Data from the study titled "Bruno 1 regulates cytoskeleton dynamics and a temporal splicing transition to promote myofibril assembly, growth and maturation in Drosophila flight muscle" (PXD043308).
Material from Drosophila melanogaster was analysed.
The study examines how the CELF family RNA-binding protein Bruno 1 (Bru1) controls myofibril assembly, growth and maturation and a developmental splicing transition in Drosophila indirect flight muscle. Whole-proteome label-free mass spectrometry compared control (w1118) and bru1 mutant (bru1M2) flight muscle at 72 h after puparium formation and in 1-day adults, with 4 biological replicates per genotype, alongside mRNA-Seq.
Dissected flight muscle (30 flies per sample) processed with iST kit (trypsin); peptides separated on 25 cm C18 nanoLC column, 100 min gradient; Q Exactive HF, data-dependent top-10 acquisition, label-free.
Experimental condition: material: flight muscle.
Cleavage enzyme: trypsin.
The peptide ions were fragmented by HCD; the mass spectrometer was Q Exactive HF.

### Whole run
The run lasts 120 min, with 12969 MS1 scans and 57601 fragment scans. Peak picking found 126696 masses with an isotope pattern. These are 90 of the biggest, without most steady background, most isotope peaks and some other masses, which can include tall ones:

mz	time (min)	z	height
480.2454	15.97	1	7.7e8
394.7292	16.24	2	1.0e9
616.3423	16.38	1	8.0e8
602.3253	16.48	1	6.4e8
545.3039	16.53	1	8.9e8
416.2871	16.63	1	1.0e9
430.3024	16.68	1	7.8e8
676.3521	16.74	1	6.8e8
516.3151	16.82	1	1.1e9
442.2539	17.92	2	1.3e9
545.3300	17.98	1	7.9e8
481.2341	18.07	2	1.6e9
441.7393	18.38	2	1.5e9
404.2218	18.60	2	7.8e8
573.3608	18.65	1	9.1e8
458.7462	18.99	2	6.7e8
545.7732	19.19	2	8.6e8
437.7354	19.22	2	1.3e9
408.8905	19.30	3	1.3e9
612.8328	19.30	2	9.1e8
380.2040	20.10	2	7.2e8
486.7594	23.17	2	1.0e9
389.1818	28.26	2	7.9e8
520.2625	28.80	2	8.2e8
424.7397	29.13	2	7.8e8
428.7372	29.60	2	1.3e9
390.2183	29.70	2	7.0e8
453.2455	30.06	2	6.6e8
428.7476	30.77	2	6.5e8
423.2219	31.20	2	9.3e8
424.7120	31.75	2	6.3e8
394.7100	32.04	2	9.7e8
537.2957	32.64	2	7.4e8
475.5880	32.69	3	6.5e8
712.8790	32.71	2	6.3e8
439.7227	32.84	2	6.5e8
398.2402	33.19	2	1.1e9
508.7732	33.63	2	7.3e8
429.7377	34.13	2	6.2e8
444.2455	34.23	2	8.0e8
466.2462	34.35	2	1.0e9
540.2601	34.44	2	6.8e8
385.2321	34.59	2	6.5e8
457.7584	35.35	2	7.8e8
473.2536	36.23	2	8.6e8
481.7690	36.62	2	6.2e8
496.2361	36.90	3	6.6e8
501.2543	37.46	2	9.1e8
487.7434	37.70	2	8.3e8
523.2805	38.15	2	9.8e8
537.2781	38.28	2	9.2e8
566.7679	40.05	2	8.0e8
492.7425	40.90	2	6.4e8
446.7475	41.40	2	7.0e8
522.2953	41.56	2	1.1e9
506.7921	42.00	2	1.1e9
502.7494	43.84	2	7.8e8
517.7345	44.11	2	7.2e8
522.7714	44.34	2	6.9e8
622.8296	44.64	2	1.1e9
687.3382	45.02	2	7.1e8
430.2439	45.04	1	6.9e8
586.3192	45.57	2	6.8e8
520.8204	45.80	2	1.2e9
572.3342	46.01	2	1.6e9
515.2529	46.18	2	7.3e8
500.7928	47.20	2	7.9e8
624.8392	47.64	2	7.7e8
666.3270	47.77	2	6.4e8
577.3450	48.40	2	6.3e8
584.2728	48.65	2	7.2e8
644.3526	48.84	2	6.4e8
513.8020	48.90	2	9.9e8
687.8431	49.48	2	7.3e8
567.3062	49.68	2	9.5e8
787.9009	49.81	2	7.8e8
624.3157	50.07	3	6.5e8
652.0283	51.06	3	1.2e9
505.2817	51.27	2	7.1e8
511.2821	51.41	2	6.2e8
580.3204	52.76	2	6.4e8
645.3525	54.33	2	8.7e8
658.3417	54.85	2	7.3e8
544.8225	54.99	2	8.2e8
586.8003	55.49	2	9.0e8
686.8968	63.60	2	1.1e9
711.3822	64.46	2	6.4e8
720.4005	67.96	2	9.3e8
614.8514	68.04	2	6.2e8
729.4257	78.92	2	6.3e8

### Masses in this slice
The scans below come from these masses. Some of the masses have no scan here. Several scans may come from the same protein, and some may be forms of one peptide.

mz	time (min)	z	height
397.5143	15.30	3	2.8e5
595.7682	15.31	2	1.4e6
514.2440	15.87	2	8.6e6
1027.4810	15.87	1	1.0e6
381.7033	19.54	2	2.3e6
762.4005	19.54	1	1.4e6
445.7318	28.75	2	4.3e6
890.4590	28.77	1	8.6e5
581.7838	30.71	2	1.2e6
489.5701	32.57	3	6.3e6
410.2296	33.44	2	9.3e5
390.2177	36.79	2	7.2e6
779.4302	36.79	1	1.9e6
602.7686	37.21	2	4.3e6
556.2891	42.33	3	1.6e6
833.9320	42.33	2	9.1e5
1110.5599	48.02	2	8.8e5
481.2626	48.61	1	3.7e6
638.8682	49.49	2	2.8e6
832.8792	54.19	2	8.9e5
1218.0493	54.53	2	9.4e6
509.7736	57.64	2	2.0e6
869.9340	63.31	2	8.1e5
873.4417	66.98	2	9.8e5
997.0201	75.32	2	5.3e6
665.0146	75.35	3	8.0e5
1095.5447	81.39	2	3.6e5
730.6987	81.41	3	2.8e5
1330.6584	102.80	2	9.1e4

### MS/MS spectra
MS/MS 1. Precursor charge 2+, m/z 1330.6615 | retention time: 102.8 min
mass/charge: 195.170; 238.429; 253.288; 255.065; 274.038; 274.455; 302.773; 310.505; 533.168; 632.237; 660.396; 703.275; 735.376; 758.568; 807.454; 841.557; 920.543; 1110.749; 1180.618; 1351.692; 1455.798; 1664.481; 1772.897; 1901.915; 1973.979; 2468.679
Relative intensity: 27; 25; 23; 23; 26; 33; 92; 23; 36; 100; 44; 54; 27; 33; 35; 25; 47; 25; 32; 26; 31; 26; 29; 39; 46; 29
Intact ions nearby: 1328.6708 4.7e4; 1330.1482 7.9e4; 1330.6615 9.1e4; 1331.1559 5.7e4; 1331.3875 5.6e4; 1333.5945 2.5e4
Interpreted peaks:
ion	m/z
y8	920.543
y6	660.396
y16	1901.915
y7	807.454
y12	1455.798
y15	1772.897
First choice: GSVSEQVAEAMDYLC[Carbamidomethyl]VLFGTEILK as its M+1 isotope (0.90)

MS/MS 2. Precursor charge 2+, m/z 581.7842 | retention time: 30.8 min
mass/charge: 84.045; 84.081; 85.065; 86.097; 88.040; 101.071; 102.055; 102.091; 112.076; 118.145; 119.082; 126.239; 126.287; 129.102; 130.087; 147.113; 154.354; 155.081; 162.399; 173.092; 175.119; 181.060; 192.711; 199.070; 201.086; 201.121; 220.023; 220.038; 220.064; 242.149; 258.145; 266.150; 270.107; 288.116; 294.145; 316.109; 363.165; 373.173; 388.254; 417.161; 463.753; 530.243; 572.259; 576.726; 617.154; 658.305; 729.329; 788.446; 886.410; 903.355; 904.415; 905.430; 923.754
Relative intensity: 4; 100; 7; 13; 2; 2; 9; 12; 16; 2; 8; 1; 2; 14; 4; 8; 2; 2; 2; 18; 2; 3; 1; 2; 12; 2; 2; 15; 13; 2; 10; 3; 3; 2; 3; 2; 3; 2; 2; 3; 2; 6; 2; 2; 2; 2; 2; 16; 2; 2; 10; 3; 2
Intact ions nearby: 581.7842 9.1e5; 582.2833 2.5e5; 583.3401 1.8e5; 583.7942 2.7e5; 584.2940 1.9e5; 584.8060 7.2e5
Interpreted peaks: none
First choice: not identified

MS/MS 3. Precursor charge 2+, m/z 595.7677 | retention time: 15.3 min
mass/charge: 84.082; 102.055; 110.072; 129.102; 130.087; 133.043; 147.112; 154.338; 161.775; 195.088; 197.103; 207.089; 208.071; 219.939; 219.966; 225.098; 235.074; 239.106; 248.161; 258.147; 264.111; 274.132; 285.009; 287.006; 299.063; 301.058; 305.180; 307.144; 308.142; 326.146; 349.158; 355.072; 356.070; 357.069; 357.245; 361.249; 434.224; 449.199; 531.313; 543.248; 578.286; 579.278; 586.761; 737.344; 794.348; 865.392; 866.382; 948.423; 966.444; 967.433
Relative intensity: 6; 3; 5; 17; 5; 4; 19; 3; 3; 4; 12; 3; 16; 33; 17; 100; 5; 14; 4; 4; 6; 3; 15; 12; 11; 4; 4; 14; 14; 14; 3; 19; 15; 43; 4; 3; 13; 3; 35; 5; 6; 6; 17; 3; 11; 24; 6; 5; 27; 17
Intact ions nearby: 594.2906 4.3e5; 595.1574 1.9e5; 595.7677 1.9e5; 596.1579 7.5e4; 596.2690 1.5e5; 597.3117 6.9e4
Interpreted peaks:
ion	m/z
b2	225.098
y10	966.444
y9	865.392
y1	147.112
p-H2O^2	586.761
y1-H2O	129.102
b3	326.146
y4	434.224
a2	197.103
y8	794.348
imm. K-NH3	84.082
imm. H	110.072
y11-H2O^2	543.248
y10-H2O	948.423
y1-NH3	130.087
y2-H2O	258.147
imm. E	102.055
y7	737.344
b2-H2O	207.089
First choice: SHTAGSTDSAEK (0.99)

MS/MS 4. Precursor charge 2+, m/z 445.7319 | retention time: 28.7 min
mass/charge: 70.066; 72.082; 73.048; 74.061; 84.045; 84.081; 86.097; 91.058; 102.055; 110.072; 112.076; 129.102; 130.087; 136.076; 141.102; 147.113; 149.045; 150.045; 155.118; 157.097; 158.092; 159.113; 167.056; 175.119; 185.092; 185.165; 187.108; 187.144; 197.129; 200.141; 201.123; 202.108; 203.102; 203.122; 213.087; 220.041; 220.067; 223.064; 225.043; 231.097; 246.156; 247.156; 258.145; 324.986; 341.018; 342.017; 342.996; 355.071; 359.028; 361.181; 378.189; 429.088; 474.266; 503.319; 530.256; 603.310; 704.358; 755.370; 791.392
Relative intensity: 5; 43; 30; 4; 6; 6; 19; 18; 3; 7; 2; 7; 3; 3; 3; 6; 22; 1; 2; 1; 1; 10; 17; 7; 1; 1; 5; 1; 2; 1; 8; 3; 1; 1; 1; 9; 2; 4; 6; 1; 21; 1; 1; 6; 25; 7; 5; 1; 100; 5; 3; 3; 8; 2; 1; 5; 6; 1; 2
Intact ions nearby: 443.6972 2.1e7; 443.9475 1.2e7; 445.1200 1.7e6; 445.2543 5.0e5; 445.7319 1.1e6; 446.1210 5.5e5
Interpreted peaks:
ion	m/z
imm. V	72.082
y2	246.156
imm. L/I	86.097
a2	159.113
y4	474.266
y1	175.119
y6	704.358
imm. E-H2O	84.045
y5	603.310
b2	187.108
y3	361.181
imm. T	74.061
imm. E	102.055
y7	791.392
y1-NH3	158.092
First choice: VSTEIDAR (0.99)

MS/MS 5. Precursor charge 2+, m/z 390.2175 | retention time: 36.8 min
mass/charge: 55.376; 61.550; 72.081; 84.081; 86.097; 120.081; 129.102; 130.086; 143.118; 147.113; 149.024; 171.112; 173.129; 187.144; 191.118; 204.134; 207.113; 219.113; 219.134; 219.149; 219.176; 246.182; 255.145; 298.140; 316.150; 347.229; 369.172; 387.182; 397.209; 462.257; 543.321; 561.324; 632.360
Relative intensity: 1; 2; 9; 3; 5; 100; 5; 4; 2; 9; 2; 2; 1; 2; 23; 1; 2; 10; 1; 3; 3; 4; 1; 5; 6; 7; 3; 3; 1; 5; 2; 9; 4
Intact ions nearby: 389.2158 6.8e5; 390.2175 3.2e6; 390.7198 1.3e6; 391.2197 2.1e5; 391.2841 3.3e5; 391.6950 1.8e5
Interpreted peaks:
ion	m/z
imm. F	120.081
a2	191.118
b2	219.113
imm. V	72.081
y5	561.324
y1	147.113
y3	347.229
internal-VDT	316.150
internal-VDT-H2O	298.140
y1-H2O	129.102
y4	462.257
y2	246.182
y6	632.360
y1-NH3	130.086
imm. K-NH3	84.081
internal-AV-CO	143.118
internal-AV	171.112
First choice: FAVDTVK (0.99)

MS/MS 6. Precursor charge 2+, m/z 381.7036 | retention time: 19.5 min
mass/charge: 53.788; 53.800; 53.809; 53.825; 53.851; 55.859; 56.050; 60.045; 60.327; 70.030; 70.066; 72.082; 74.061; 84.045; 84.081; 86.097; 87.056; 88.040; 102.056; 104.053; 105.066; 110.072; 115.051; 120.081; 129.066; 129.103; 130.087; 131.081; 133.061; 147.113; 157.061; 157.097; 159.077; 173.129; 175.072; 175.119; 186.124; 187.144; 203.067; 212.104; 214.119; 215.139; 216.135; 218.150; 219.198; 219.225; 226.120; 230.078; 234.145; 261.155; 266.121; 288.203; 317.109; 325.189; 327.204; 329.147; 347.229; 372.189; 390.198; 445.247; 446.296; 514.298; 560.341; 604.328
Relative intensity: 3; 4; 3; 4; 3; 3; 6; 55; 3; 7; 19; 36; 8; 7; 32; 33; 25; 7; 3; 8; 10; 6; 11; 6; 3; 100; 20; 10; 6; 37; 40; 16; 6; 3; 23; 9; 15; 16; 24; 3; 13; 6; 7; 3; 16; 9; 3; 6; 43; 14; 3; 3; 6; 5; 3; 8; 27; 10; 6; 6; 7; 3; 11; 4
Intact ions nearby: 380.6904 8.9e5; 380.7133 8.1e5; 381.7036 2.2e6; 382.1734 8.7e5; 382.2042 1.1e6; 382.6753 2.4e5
Interpreted peaks:
ion	m/z
y1-H2O	129.103
a1	60.045
y2	234.145
y1	147.113
imm. V	72.082
imm. L/I	86.097
imm. K-NH3	84.081
y3	347.229
imm. N	87.056
b2	203.067
a2	175.072
y1-NH3	130.087
y5	560.341
internal-DNV	329.147
y2-H2O	216.135
imm. D	88.040
y4	446.296
b3	317.109
y4-NH3^2	215.139
internal-NVL	327.204
First choice: SDNVLSK (0.99)

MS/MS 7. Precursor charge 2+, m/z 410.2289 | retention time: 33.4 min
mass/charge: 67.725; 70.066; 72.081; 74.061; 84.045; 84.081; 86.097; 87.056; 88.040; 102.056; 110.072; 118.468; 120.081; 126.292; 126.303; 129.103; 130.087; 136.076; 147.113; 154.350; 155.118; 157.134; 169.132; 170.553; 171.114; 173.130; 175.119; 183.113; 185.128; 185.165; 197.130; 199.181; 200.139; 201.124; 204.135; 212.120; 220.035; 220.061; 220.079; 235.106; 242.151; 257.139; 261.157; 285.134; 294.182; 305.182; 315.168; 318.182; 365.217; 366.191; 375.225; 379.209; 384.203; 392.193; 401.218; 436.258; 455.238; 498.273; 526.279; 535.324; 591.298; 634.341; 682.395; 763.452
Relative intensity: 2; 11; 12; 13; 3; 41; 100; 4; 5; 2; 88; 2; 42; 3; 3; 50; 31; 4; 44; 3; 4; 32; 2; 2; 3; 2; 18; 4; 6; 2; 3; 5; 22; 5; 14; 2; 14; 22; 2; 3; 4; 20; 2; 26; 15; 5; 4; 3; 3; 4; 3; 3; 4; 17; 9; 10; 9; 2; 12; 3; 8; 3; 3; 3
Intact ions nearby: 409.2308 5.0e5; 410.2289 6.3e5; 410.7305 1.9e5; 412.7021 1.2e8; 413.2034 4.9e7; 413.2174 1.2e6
Interpreted peaks:
ion	m/z
imm. H	110.072
y1-H2O	129.103
y1	147.113
imm. F	120.081
imm. K-NH3	84.081
y1-NH3	130.087
b2	285.134
a2	257.139
y2	294.182
b5	526.279
imm. V	72.081
y4	436.258
p-H2O^2	401.218
b4	455.238
internal-VAA	242.151
b3	384.203
b3-H2O	366.191
internal-FVA	318.182
y3	365.217
y5	535.324
y6	682.395
internal-VA	171.114
First choice: HFVAAFK (0.99)

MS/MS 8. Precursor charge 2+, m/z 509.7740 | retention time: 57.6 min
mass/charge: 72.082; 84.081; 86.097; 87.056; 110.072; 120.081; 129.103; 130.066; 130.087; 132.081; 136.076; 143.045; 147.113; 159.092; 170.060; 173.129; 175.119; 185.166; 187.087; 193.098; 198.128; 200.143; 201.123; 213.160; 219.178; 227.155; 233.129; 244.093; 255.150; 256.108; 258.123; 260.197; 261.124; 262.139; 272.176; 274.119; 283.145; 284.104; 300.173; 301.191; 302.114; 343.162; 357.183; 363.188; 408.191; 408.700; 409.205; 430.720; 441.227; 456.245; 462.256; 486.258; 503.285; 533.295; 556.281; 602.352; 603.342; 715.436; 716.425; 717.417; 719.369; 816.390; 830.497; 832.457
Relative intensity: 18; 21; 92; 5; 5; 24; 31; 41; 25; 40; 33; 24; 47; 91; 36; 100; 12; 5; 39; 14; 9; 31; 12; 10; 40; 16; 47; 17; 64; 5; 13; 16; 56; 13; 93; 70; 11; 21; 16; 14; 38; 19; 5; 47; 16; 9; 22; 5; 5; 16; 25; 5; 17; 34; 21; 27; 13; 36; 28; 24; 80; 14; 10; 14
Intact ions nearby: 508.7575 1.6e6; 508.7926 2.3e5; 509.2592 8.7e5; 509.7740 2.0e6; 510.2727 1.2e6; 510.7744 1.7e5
Interpreted peaks:
ion	m/z
a2	272.176
imm. L/I	86.097
imm. W	159.092
y6	719.369
y3	363.188
y1	147.113
y5	533.295
y1-H2O	129.103
y1-NH3	130.087
y4	462.256
imm. K-NH3	84.081
imm. V	72.082
b2	300.173
y7	832.457
First choice: WLWAVSEK (0.99)

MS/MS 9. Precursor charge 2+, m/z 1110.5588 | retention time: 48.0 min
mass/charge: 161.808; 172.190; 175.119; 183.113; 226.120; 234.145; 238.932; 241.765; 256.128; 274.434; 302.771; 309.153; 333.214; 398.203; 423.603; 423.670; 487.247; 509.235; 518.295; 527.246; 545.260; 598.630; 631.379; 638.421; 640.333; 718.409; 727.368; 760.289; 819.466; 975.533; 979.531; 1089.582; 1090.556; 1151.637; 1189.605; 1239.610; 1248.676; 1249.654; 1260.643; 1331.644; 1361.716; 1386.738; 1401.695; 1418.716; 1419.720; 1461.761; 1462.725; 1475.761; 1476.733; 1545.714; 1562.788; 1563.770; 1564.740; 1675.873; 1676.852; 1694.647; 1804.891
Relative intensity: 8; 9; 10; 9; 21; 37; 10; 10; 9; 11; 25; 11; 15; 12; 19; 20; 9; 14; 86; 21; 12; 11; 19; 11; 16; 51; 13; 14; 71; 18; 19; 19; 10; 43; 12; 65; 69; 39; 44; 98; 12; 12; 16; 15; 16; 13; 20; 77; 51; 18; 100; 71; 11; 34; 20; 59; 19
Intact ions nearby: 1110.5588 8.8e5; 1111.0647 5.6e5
Interpreted peaks:
ion	m/z
y17	1562.788
y5	518.295
y16	1475.761
y8	819.466
y7	718.409
y13	1260.643
y2	234.145
y18	1675.873
b3-H2O	226.120
b6-H2O	527.246
y6	631.379
y19	1804.891
y11	1089.582
y10	975.533
b7-H2O	640.333
y15 M+1	1419.720
y15-NH3	1401.695
y15	1418.716
y3	333.214
b8-H2O	727.368
b6	545.260
b5-H2O	398.203
y14	1361.716
First choice: AATATELSGGTGNNGVTSLGQVSK (0.99)

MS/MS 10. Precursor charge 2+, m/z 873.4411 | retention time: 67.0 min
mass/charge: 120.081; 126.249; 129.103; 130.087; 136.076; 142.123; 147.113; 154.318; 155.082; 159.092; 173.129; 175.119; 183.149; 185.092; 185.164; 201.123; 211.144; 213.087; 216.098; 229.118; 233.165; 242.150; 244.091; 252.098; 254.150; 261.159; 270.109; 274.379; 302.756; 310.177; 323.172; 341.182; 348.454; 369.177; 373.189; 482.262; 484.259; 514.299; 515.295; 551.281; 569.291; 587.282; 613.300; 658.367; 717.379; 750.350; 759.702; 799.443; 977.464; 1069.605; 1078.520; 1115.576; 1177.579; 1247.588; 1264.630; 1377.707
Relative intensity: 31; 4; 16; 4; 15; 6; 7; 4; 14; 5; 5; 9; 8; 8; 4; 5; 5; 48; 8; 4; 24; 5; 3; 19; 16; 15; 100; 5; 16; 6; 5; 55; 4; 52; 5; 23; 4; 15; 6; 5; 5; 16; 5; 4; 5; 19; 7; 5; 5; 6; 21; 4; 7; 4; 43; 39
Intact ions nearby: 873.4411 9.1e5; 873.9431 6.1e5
Interpreted peaks:
ion	m/z
b3	270.109
a4	341.182
b4	369.177
b2	213.087
y10	1264.630
y11	1377.707
b5	482.262
y8	1078.520
y5	750.350
b3-H2O	252.098
y1-H2O	129.103
y4	587.282
internal-PGV	254.150
imm. Y	136.076
internal-PG	155.082
a2	185.092
internal-TN	216.098
y9	1177.579
y1	147.113
y2	310.177
b6	569.291
y7	977.464
b6-H2O	551.281
internal-IS	201.123
internal-IS-CO	173.129
y10-NH3	1247.588
y1-NH3	130.087
First choice: DPGVISVTNIYNYYK (0.99)

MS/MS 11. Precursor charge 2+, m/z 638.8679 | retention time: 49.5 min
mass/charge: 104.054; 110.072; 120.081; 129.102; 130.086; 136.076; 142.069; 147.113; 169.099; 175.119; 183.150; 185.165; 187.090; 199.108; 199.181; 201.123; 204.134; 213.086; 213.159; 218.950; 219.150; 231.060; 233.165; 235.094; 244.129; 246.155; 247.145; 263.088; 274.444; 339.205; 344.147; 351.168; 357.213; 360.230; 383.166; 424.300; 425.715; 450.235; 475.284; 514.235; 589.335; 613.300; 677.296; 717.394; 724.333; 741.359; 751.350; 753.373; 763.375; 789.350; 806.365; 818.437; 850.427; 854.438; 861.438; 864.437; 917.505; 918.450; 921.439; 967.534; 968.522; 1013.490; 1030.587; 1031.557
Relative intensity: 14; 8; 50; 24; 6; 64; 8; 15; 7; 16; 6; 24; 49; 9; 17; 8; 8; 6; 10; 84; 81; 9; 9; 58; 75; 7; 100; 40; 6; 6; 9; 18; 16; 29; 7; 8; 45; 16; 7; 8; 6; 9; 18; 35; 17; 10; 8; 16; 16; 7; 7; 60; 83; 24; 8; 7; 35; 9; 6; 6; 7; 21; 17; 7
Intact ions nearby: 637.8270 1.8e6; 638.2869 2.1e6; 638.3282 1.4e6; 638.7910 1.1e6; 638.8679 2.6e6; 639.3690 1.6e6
Interpreted peaks:
ion	m/z
b2	247.145
a2	219.150
y9	818.437
imm. F	120.081
y10	917.505
y8	717.394
b3	360.230
y1-H2O	129.102
y11	1030.587
y4-NH3	357.213
y1	147.113
y2	204.134
y5	475.284
y1-NH3	130.086
y6	589.335
First choice: VFIVTGANTGIGK (0.99)

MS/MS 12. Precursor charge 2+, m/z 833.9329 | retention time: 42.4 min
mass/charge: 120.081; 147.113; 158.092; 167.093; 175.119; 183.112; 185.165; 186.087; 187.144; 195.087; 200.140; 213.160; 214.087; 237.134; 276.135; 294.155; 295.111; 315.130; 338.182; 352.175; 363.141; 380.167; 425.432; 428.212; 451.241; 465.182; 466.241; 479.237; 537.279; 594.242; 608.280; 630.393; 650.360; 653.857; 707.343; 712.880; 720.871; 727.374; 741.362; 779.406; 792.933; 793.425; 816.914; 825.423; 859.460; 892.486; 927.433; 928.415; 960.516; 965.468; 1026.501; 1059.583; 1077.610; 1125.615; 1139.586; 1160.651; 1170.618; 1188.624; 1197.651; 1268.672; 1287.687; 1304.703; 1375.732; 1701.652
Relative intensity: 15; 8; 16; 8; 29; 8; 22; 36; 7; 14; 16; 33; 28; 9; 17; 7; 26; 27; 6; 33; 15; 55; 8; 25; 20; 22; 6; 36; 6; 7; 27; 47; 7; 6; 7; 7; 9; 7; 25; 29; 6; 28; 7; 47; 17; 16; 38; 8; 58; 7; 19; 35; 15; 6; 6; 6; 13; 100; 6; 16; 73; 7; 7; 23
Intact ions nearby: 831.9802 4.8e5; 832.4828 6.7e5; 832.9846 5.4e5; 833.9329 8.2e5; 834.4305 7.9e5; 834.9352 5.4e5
Interpreted peaks:
ion	m/z
y11	1188.624
y12	1287.687
y9	960.516
b4	380.167
y6	630.393
p-NH3^2	825.423
b2	186.087
b5	479.237
y10	1059.583
a4	352.175
y1	175.119
b6	608.280
a5	451.241
y8	859.460
a2	158.092
b4-NH3	363.141
internal-GH	195.087
y11-H2O	1170.618
internal-HV	237.134
internal-GH-CO	167.093
internal-GHV	294.155
y13^2	712.880
b7	707.343
First choice: NAGHVEVTNDGATILR (0.99)

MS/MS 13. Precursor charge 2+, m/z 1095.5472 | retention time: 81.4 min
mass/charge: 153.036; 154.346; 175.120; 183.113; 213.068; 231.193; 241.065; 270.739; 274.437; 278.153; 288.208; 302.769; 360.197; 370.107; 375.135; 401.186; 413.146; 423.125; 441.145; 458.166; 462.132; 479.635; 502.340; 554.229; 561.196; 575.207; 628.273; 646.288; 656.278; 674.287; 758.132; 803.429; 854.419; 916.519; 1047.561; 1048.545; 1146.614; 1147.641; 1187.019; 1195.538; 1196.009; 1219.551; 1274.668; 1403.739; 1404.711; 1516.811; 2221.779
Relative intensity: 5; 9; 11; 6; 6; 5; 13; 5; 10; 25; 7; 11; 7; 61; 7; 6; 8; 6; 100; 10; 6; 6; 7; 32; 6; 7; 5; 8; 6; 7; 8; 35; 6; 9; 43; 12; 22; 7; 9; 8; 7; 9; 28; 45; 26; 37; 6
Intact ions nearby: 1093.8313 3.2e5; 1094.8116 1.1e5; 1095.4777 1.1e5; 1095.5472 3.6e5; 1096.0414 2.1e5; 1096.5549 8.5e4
Interpreted peaks:
ion	m/z
y12	1403.739
y9	1047.561
y13	1516.811
y7	803.429
y11	1274.668
y10	1146.614
y1	175.120
y8	916.519
a6	646.288
b6	674.287
internal-C[Carbamidomethyl]DV	375.135
y4	502.340
y2	288.208
b5	575.207
b6-H2O	656.278
internal-GEC[Carbamidomethyl]D	462.132
First choice: LGEC[Carbamidomethyl]DVIEQVMIGEDTLLR (0.99)

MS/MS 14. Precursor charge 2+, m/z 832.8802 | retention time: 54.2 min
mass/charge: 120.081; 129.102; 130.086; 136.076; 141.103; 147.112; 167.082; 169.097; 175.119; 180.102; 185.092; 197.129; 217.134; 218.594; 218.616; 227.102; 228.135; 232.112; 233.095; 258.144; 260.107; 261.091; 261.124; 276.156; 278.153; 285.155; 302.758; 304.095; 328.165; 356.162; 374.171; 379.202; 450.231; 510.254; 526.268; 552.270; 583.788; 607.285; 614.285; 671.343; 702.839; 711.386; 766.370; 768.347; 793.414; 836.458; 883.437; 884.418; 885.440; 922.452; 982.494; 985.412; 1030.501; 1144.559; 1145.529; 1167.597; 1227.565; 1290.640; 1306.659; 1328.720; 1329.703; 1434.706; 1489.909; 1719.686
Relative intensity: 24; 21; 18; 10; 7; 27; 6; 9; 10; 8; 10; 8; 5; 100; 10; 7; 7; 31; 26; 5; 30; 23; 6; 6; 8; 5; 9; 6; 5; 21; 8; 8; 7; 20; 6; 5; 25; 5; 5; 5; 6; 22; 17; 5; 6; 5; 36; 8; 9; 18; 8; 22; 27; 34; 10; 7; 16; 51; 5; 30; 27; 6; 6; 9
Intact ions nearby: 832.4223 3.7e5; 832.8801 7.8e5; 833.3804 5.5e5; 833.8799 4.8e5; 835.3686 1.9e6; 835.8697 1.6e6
Interpreted peaks: none
First choice: not identified

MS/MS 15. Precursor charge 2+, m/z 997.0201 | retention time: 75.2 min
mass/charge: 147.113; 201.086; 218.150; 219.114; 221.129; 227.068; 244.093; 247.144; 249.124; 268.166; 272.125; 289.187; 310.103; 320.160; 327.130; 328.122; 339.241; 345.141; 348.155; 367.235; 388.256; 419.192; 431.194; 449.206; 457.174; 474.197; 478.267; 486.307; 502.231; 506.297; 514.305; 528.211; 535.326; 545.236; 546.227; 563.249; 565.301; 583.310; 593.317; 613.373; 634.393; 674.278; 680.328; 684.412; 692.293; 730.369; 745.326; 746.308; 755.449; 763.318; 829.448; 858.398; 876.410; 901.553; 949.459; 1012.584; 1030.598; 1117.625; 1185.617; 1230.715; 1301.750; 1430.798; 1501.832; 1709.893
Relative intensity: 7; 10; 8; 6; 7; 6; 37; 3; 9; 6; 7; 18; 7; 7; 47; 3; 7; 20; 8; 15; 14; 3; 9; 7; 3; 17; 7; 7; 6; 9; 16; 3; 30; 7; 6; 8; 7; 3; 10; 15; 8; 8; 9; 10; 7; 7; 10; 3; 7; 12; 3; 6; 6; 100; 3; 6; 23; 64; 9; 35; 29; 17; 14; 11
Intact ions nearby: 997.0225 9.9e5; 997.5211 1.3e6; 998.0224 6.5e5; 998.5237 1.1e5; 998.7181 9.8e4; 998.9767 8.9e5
Interpreted peaks:
ion	m/z
y9	901.553
y11	1117.625
b3-H2O	327.130
b2	244.093
y12	1230.715
y5	535.326
y13	1301.750
y10	1030.598
b3	345.141
y3	289.187
b4-H2O	474.197
y14	1430.798
internal-PGLVF	514.305
internal-PGLVFV	613.373
internal-PGLV	367.235
y4	388.256
y15	1501.832
b7	763.318
b7-H2O	745.326
internal-AE	201.086
internal-TF	249.124
b5	563.249
y2	218.150
y6	634.393
b6-H2O	674.278
internal-FAE	348.155
internal-TF-CO	221.129
b5-H2O	545.236
y1	147.113
internal-TFAE	449.206
internal-TFA	320.160
b6	692.293
internal-AEA	272.125
y10-H2O	1012.584
internal-PGL	268.166
b8	876.410
b2-NH3	227.068
b5-NH3	546.227
b8-H2O	858.398
internal-FA	219.114
b7-NH3	746.308
internal-VF	247.144
internal-FAEA	419.192
First choice: DQTFAEALSEPGLVFVAAK (0.99)

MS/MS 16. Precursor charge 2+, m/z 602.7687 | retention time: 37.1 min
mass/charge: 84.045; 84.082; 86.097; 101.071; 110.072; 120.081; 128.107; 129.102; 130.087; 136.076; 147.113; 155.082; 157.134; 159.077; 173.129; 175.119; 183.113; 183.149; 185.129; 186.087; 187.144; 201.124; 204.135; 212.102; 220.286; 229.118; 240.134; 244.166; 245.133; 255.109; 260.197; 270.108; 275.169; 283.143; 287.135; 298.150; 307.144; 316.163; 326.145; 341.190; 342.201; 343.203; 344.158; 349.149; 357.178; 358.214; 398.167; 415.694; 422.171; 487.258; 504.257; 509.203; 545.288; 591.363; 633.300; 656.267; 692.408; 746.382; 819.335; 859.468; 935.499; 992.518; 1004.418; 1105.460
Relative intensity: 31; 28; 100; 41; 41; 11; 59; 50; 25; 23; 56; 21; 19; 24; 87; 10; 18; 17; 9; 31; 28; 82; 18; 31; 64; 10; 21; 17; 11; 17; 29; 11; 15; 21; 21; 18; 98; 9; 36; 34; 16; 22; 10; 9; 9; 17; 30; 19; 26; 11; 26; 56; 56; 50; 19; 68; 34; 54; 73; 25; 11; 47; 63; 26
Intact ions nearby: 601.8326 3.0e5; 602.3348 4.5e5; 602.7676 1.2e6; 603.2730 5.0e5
Interpreted peaks:
ion	m/z
y2	307.144
a2	173.129
b2	201.124
y6	819.335
y5	656.267
y8	1004.418
y4	509.203
y1	147.113
y1-H2O	129.102
imm. Q	101.071
imm. Q-NH3	84.045
imm. K-NH3	84.082
y3	422.171
y9	1105.460
y1-NH3	130.087
imm. Y	136.076
internal-TGQ	287.135
b3-H2O	240.134
b2-H2O	183.113
imm. F	120.081
internal-GQY	349.149
First choice: VTGQYFSDC[Carbamidomethyl]K (0.99)
Probably mixed in: IPGGADTPPHLK [z=2] - y2 260.197, y5 591.363, y6 692.408, y9 935.499, y10 992.518

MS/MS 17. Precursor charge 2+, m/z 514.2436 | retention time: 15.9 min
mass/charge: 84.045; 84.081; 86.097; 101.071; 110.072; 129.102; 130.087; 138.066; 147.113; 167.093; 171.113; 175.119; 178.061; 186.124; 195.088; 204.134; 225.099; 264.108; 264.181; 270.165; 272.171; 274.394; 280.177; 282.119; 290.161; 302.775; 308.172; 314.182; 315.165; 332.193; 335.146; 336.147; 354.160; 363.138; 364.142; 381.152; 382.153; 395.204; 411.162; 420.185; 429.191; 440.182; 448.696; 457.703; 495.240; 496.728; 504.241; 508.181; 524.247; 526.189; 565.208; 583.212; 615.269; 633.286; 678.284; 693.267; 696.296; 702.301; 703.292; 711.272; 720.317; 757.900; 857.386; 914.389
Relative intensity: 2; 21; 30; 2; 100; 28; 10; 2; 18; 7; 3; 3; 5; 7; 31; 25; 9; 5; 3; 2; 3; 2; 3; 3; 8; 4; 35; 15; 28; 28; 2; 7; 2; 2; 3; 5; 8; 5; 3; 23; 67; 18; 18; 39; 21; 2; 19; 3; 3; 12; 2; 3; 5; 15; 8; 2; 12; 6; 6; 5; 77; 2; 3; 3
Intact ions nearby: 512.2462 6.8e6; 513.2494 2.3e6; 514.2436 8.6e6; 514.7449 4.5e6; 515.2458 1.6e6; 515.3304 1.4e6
Interpreted peaks:
ion	m/z
imm. H	110.072
y7	720.317
y8^2	429.191
y9^2	457.703
b3	308.172
internal-GH	195.088
imm. L/I	86.097
y1-H2O	129.102
y3-NH3	315.165
y3	332.193
y2	204.134
y8-H2O^2	420.185
imm. K-NH3	84.081
y5	504.241
y9-H2O^2	448.696
y1	147.113
y6	633.286
y3-H2O	314.182
b7	696.296
y1-NH3	130.087
internal-HS	225.099
b3-H2O	290.161
b7-H2O	678.284
internal-GH-CO	167.093
y2-H2O	186.124
y7-H2O	702.301
y7-NH3	703.292
b4	395.204
y6-H2O	615.269
internal-GHS-H2O	264.108
internal-GHS	282.119
y9	914.389
b2	171.113
internal-GHSE	411.162
b5	524.247
a3	280.177
imm. E-H2O	84.045
imm. Q	101.071
First choice: IGHSEGDQGK (0.99)

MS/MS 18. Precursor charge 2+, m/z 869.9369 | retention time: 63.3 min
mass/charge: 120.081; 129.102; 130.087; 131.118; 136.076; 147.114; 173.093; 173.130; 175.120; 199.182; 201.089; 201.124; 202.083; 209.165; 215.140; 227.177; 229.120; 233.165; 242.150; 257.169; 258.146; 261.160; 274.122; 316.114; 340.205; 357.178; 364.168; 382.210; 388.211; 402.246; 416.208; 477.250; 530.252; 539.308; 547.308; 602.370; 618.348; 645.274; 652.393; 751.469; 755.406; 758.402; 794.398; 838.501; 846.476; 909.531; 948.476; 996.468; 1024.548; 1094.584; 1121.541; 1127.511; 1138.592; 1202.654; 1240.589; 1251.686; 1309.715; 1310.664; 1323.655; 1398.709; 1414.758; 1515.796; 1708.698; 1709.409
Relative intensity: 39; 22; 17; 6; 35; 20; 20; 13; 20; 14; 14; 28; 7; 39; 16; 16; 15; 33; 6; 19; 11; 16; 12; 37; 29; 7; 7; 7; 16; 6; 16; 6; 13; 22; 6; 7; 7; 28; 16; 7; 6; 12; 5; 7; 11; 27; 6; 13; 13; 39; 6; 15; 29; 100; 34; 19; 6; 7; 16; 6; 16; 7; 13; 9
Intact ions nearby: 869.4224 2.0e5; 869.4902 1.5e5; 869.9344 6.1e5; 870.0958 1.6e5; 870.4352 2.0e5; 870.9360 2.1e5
Interpreted peaks:
ion	m/z
imm. F	120.081
y11	1240.589
y1-H2O	129.102
y1	147.114
y1-NH3	130.087
y10	1127.511
y9	996.468
b4-H2O	382.210
y7	794.398
First choice: LANTVLMSDLSQDGFK (0.85)

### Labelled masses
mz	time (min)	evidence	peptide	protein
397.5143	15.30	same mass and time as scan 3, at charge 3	SHTAGSTDSAEK	OtopLa
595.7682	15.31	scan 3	SHTAGSTDSAEK	OtopLa
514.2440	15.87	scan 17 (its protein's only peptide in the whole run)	IGHSEGDQGK	hlk (rests on one peptide)
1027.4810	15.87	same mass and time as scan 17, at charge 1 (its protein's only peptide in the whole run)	IGHSEGDQGK	hlk (rests on one peptide)
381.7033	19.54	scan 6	SDNVLSK	OtopLa
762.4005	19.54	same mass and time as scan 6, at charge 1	SDNVLSK	OtopLa
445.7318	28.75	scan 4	VSTEIDAR	Taldo
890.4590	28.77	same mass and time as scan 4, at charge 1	VSTEIDAR	Taldo
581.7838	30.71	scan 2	not assigned	-
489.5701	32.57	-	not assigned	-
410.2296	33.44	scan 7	HFVAAFK	NADP-retinol dehydrogenase (Q7JUS1)
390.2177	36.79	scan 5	FAVDTVK	Taldo
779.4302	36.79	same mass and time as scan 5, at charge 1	FAVDTVK	Taldo
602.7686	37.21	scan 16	VTGQYFSDC[Carbamidomethyl]K	NADP-retinol dehydrogenase (Q7JUS1)
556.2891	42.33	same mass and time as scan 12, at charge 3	NAGHVEVTNDGATILR	CCT2
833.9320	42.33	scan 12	NAGHVEVTNDGATILR	CCT2
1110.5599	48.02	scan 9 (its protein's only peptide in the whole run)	AATATELSGGTGNNGVTSLGQVSK	Pripl4 (rests on one peptide)
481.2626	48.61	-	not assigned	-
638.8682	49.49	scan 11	VFIVTGANTGIGK	NADP-retinol dehydrogenase (Q7JUS1)
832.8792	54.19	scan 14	not assigned	-
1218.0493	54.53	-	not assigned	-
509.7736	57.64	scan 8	WLWAVSEK	NADP-retinol dehydrogenase (Q7JUS1)
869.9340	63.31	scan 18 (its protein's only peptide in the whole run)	LANTVLMSDLSQDGFK	FI23918p1 (Q9VGJ7) (rests on one peptide)
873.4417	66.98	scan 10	DPGVISVTNIYNYYK	Taldo
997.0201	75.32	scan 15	DQTFAEALSEPGLVFVAAK	cathD
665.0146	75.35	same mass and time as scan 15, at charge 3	DQTFAEALSEPGLVFVAAK	cathD
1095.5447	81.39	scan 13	LGEC[Carbamidomethyl]DVIEQVMIGEDTLLR	CCT2
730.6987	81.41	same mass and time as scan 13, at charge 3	LGEC[Carbamidomethyl]DVIEQVMIGEDTLLR	CCT2
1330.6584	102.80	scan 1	GSVSEQVAEAMDYLC[Carbamidomethyl]VLFGTEILK as its M+1 isotope	Taldo

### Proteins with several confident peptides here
- Scans 1, 4, 5 and 10: 4 peptides of Probable transaldolase (Taldo, Q9W1G0). These scans cover residues 74-97, 103-110, 211-225 and 315-321 of its 331 residues.
- Scans 3 and 6: 2 peptides of Otopetrin-like a, isoform A (OtopLa, Q9W4A6). These scans cover residues 27-38 and 358-364 of its 916 residues.
- Scans 7, 8, 11 and 16: 4 peptides of NADP-retinol dehydrogenase (CG30491;CG30495, Q7JUS1). These scans cover residues 47-59, 113-119, 289-298 and 314-321 of its 331 residues.
- Scans 12 and 13: 2 peptides of T-complex protein 1 subunit beta (CCT2, Q9W392). These scans cover residues 57-72 and 343-361 of its 535 residues.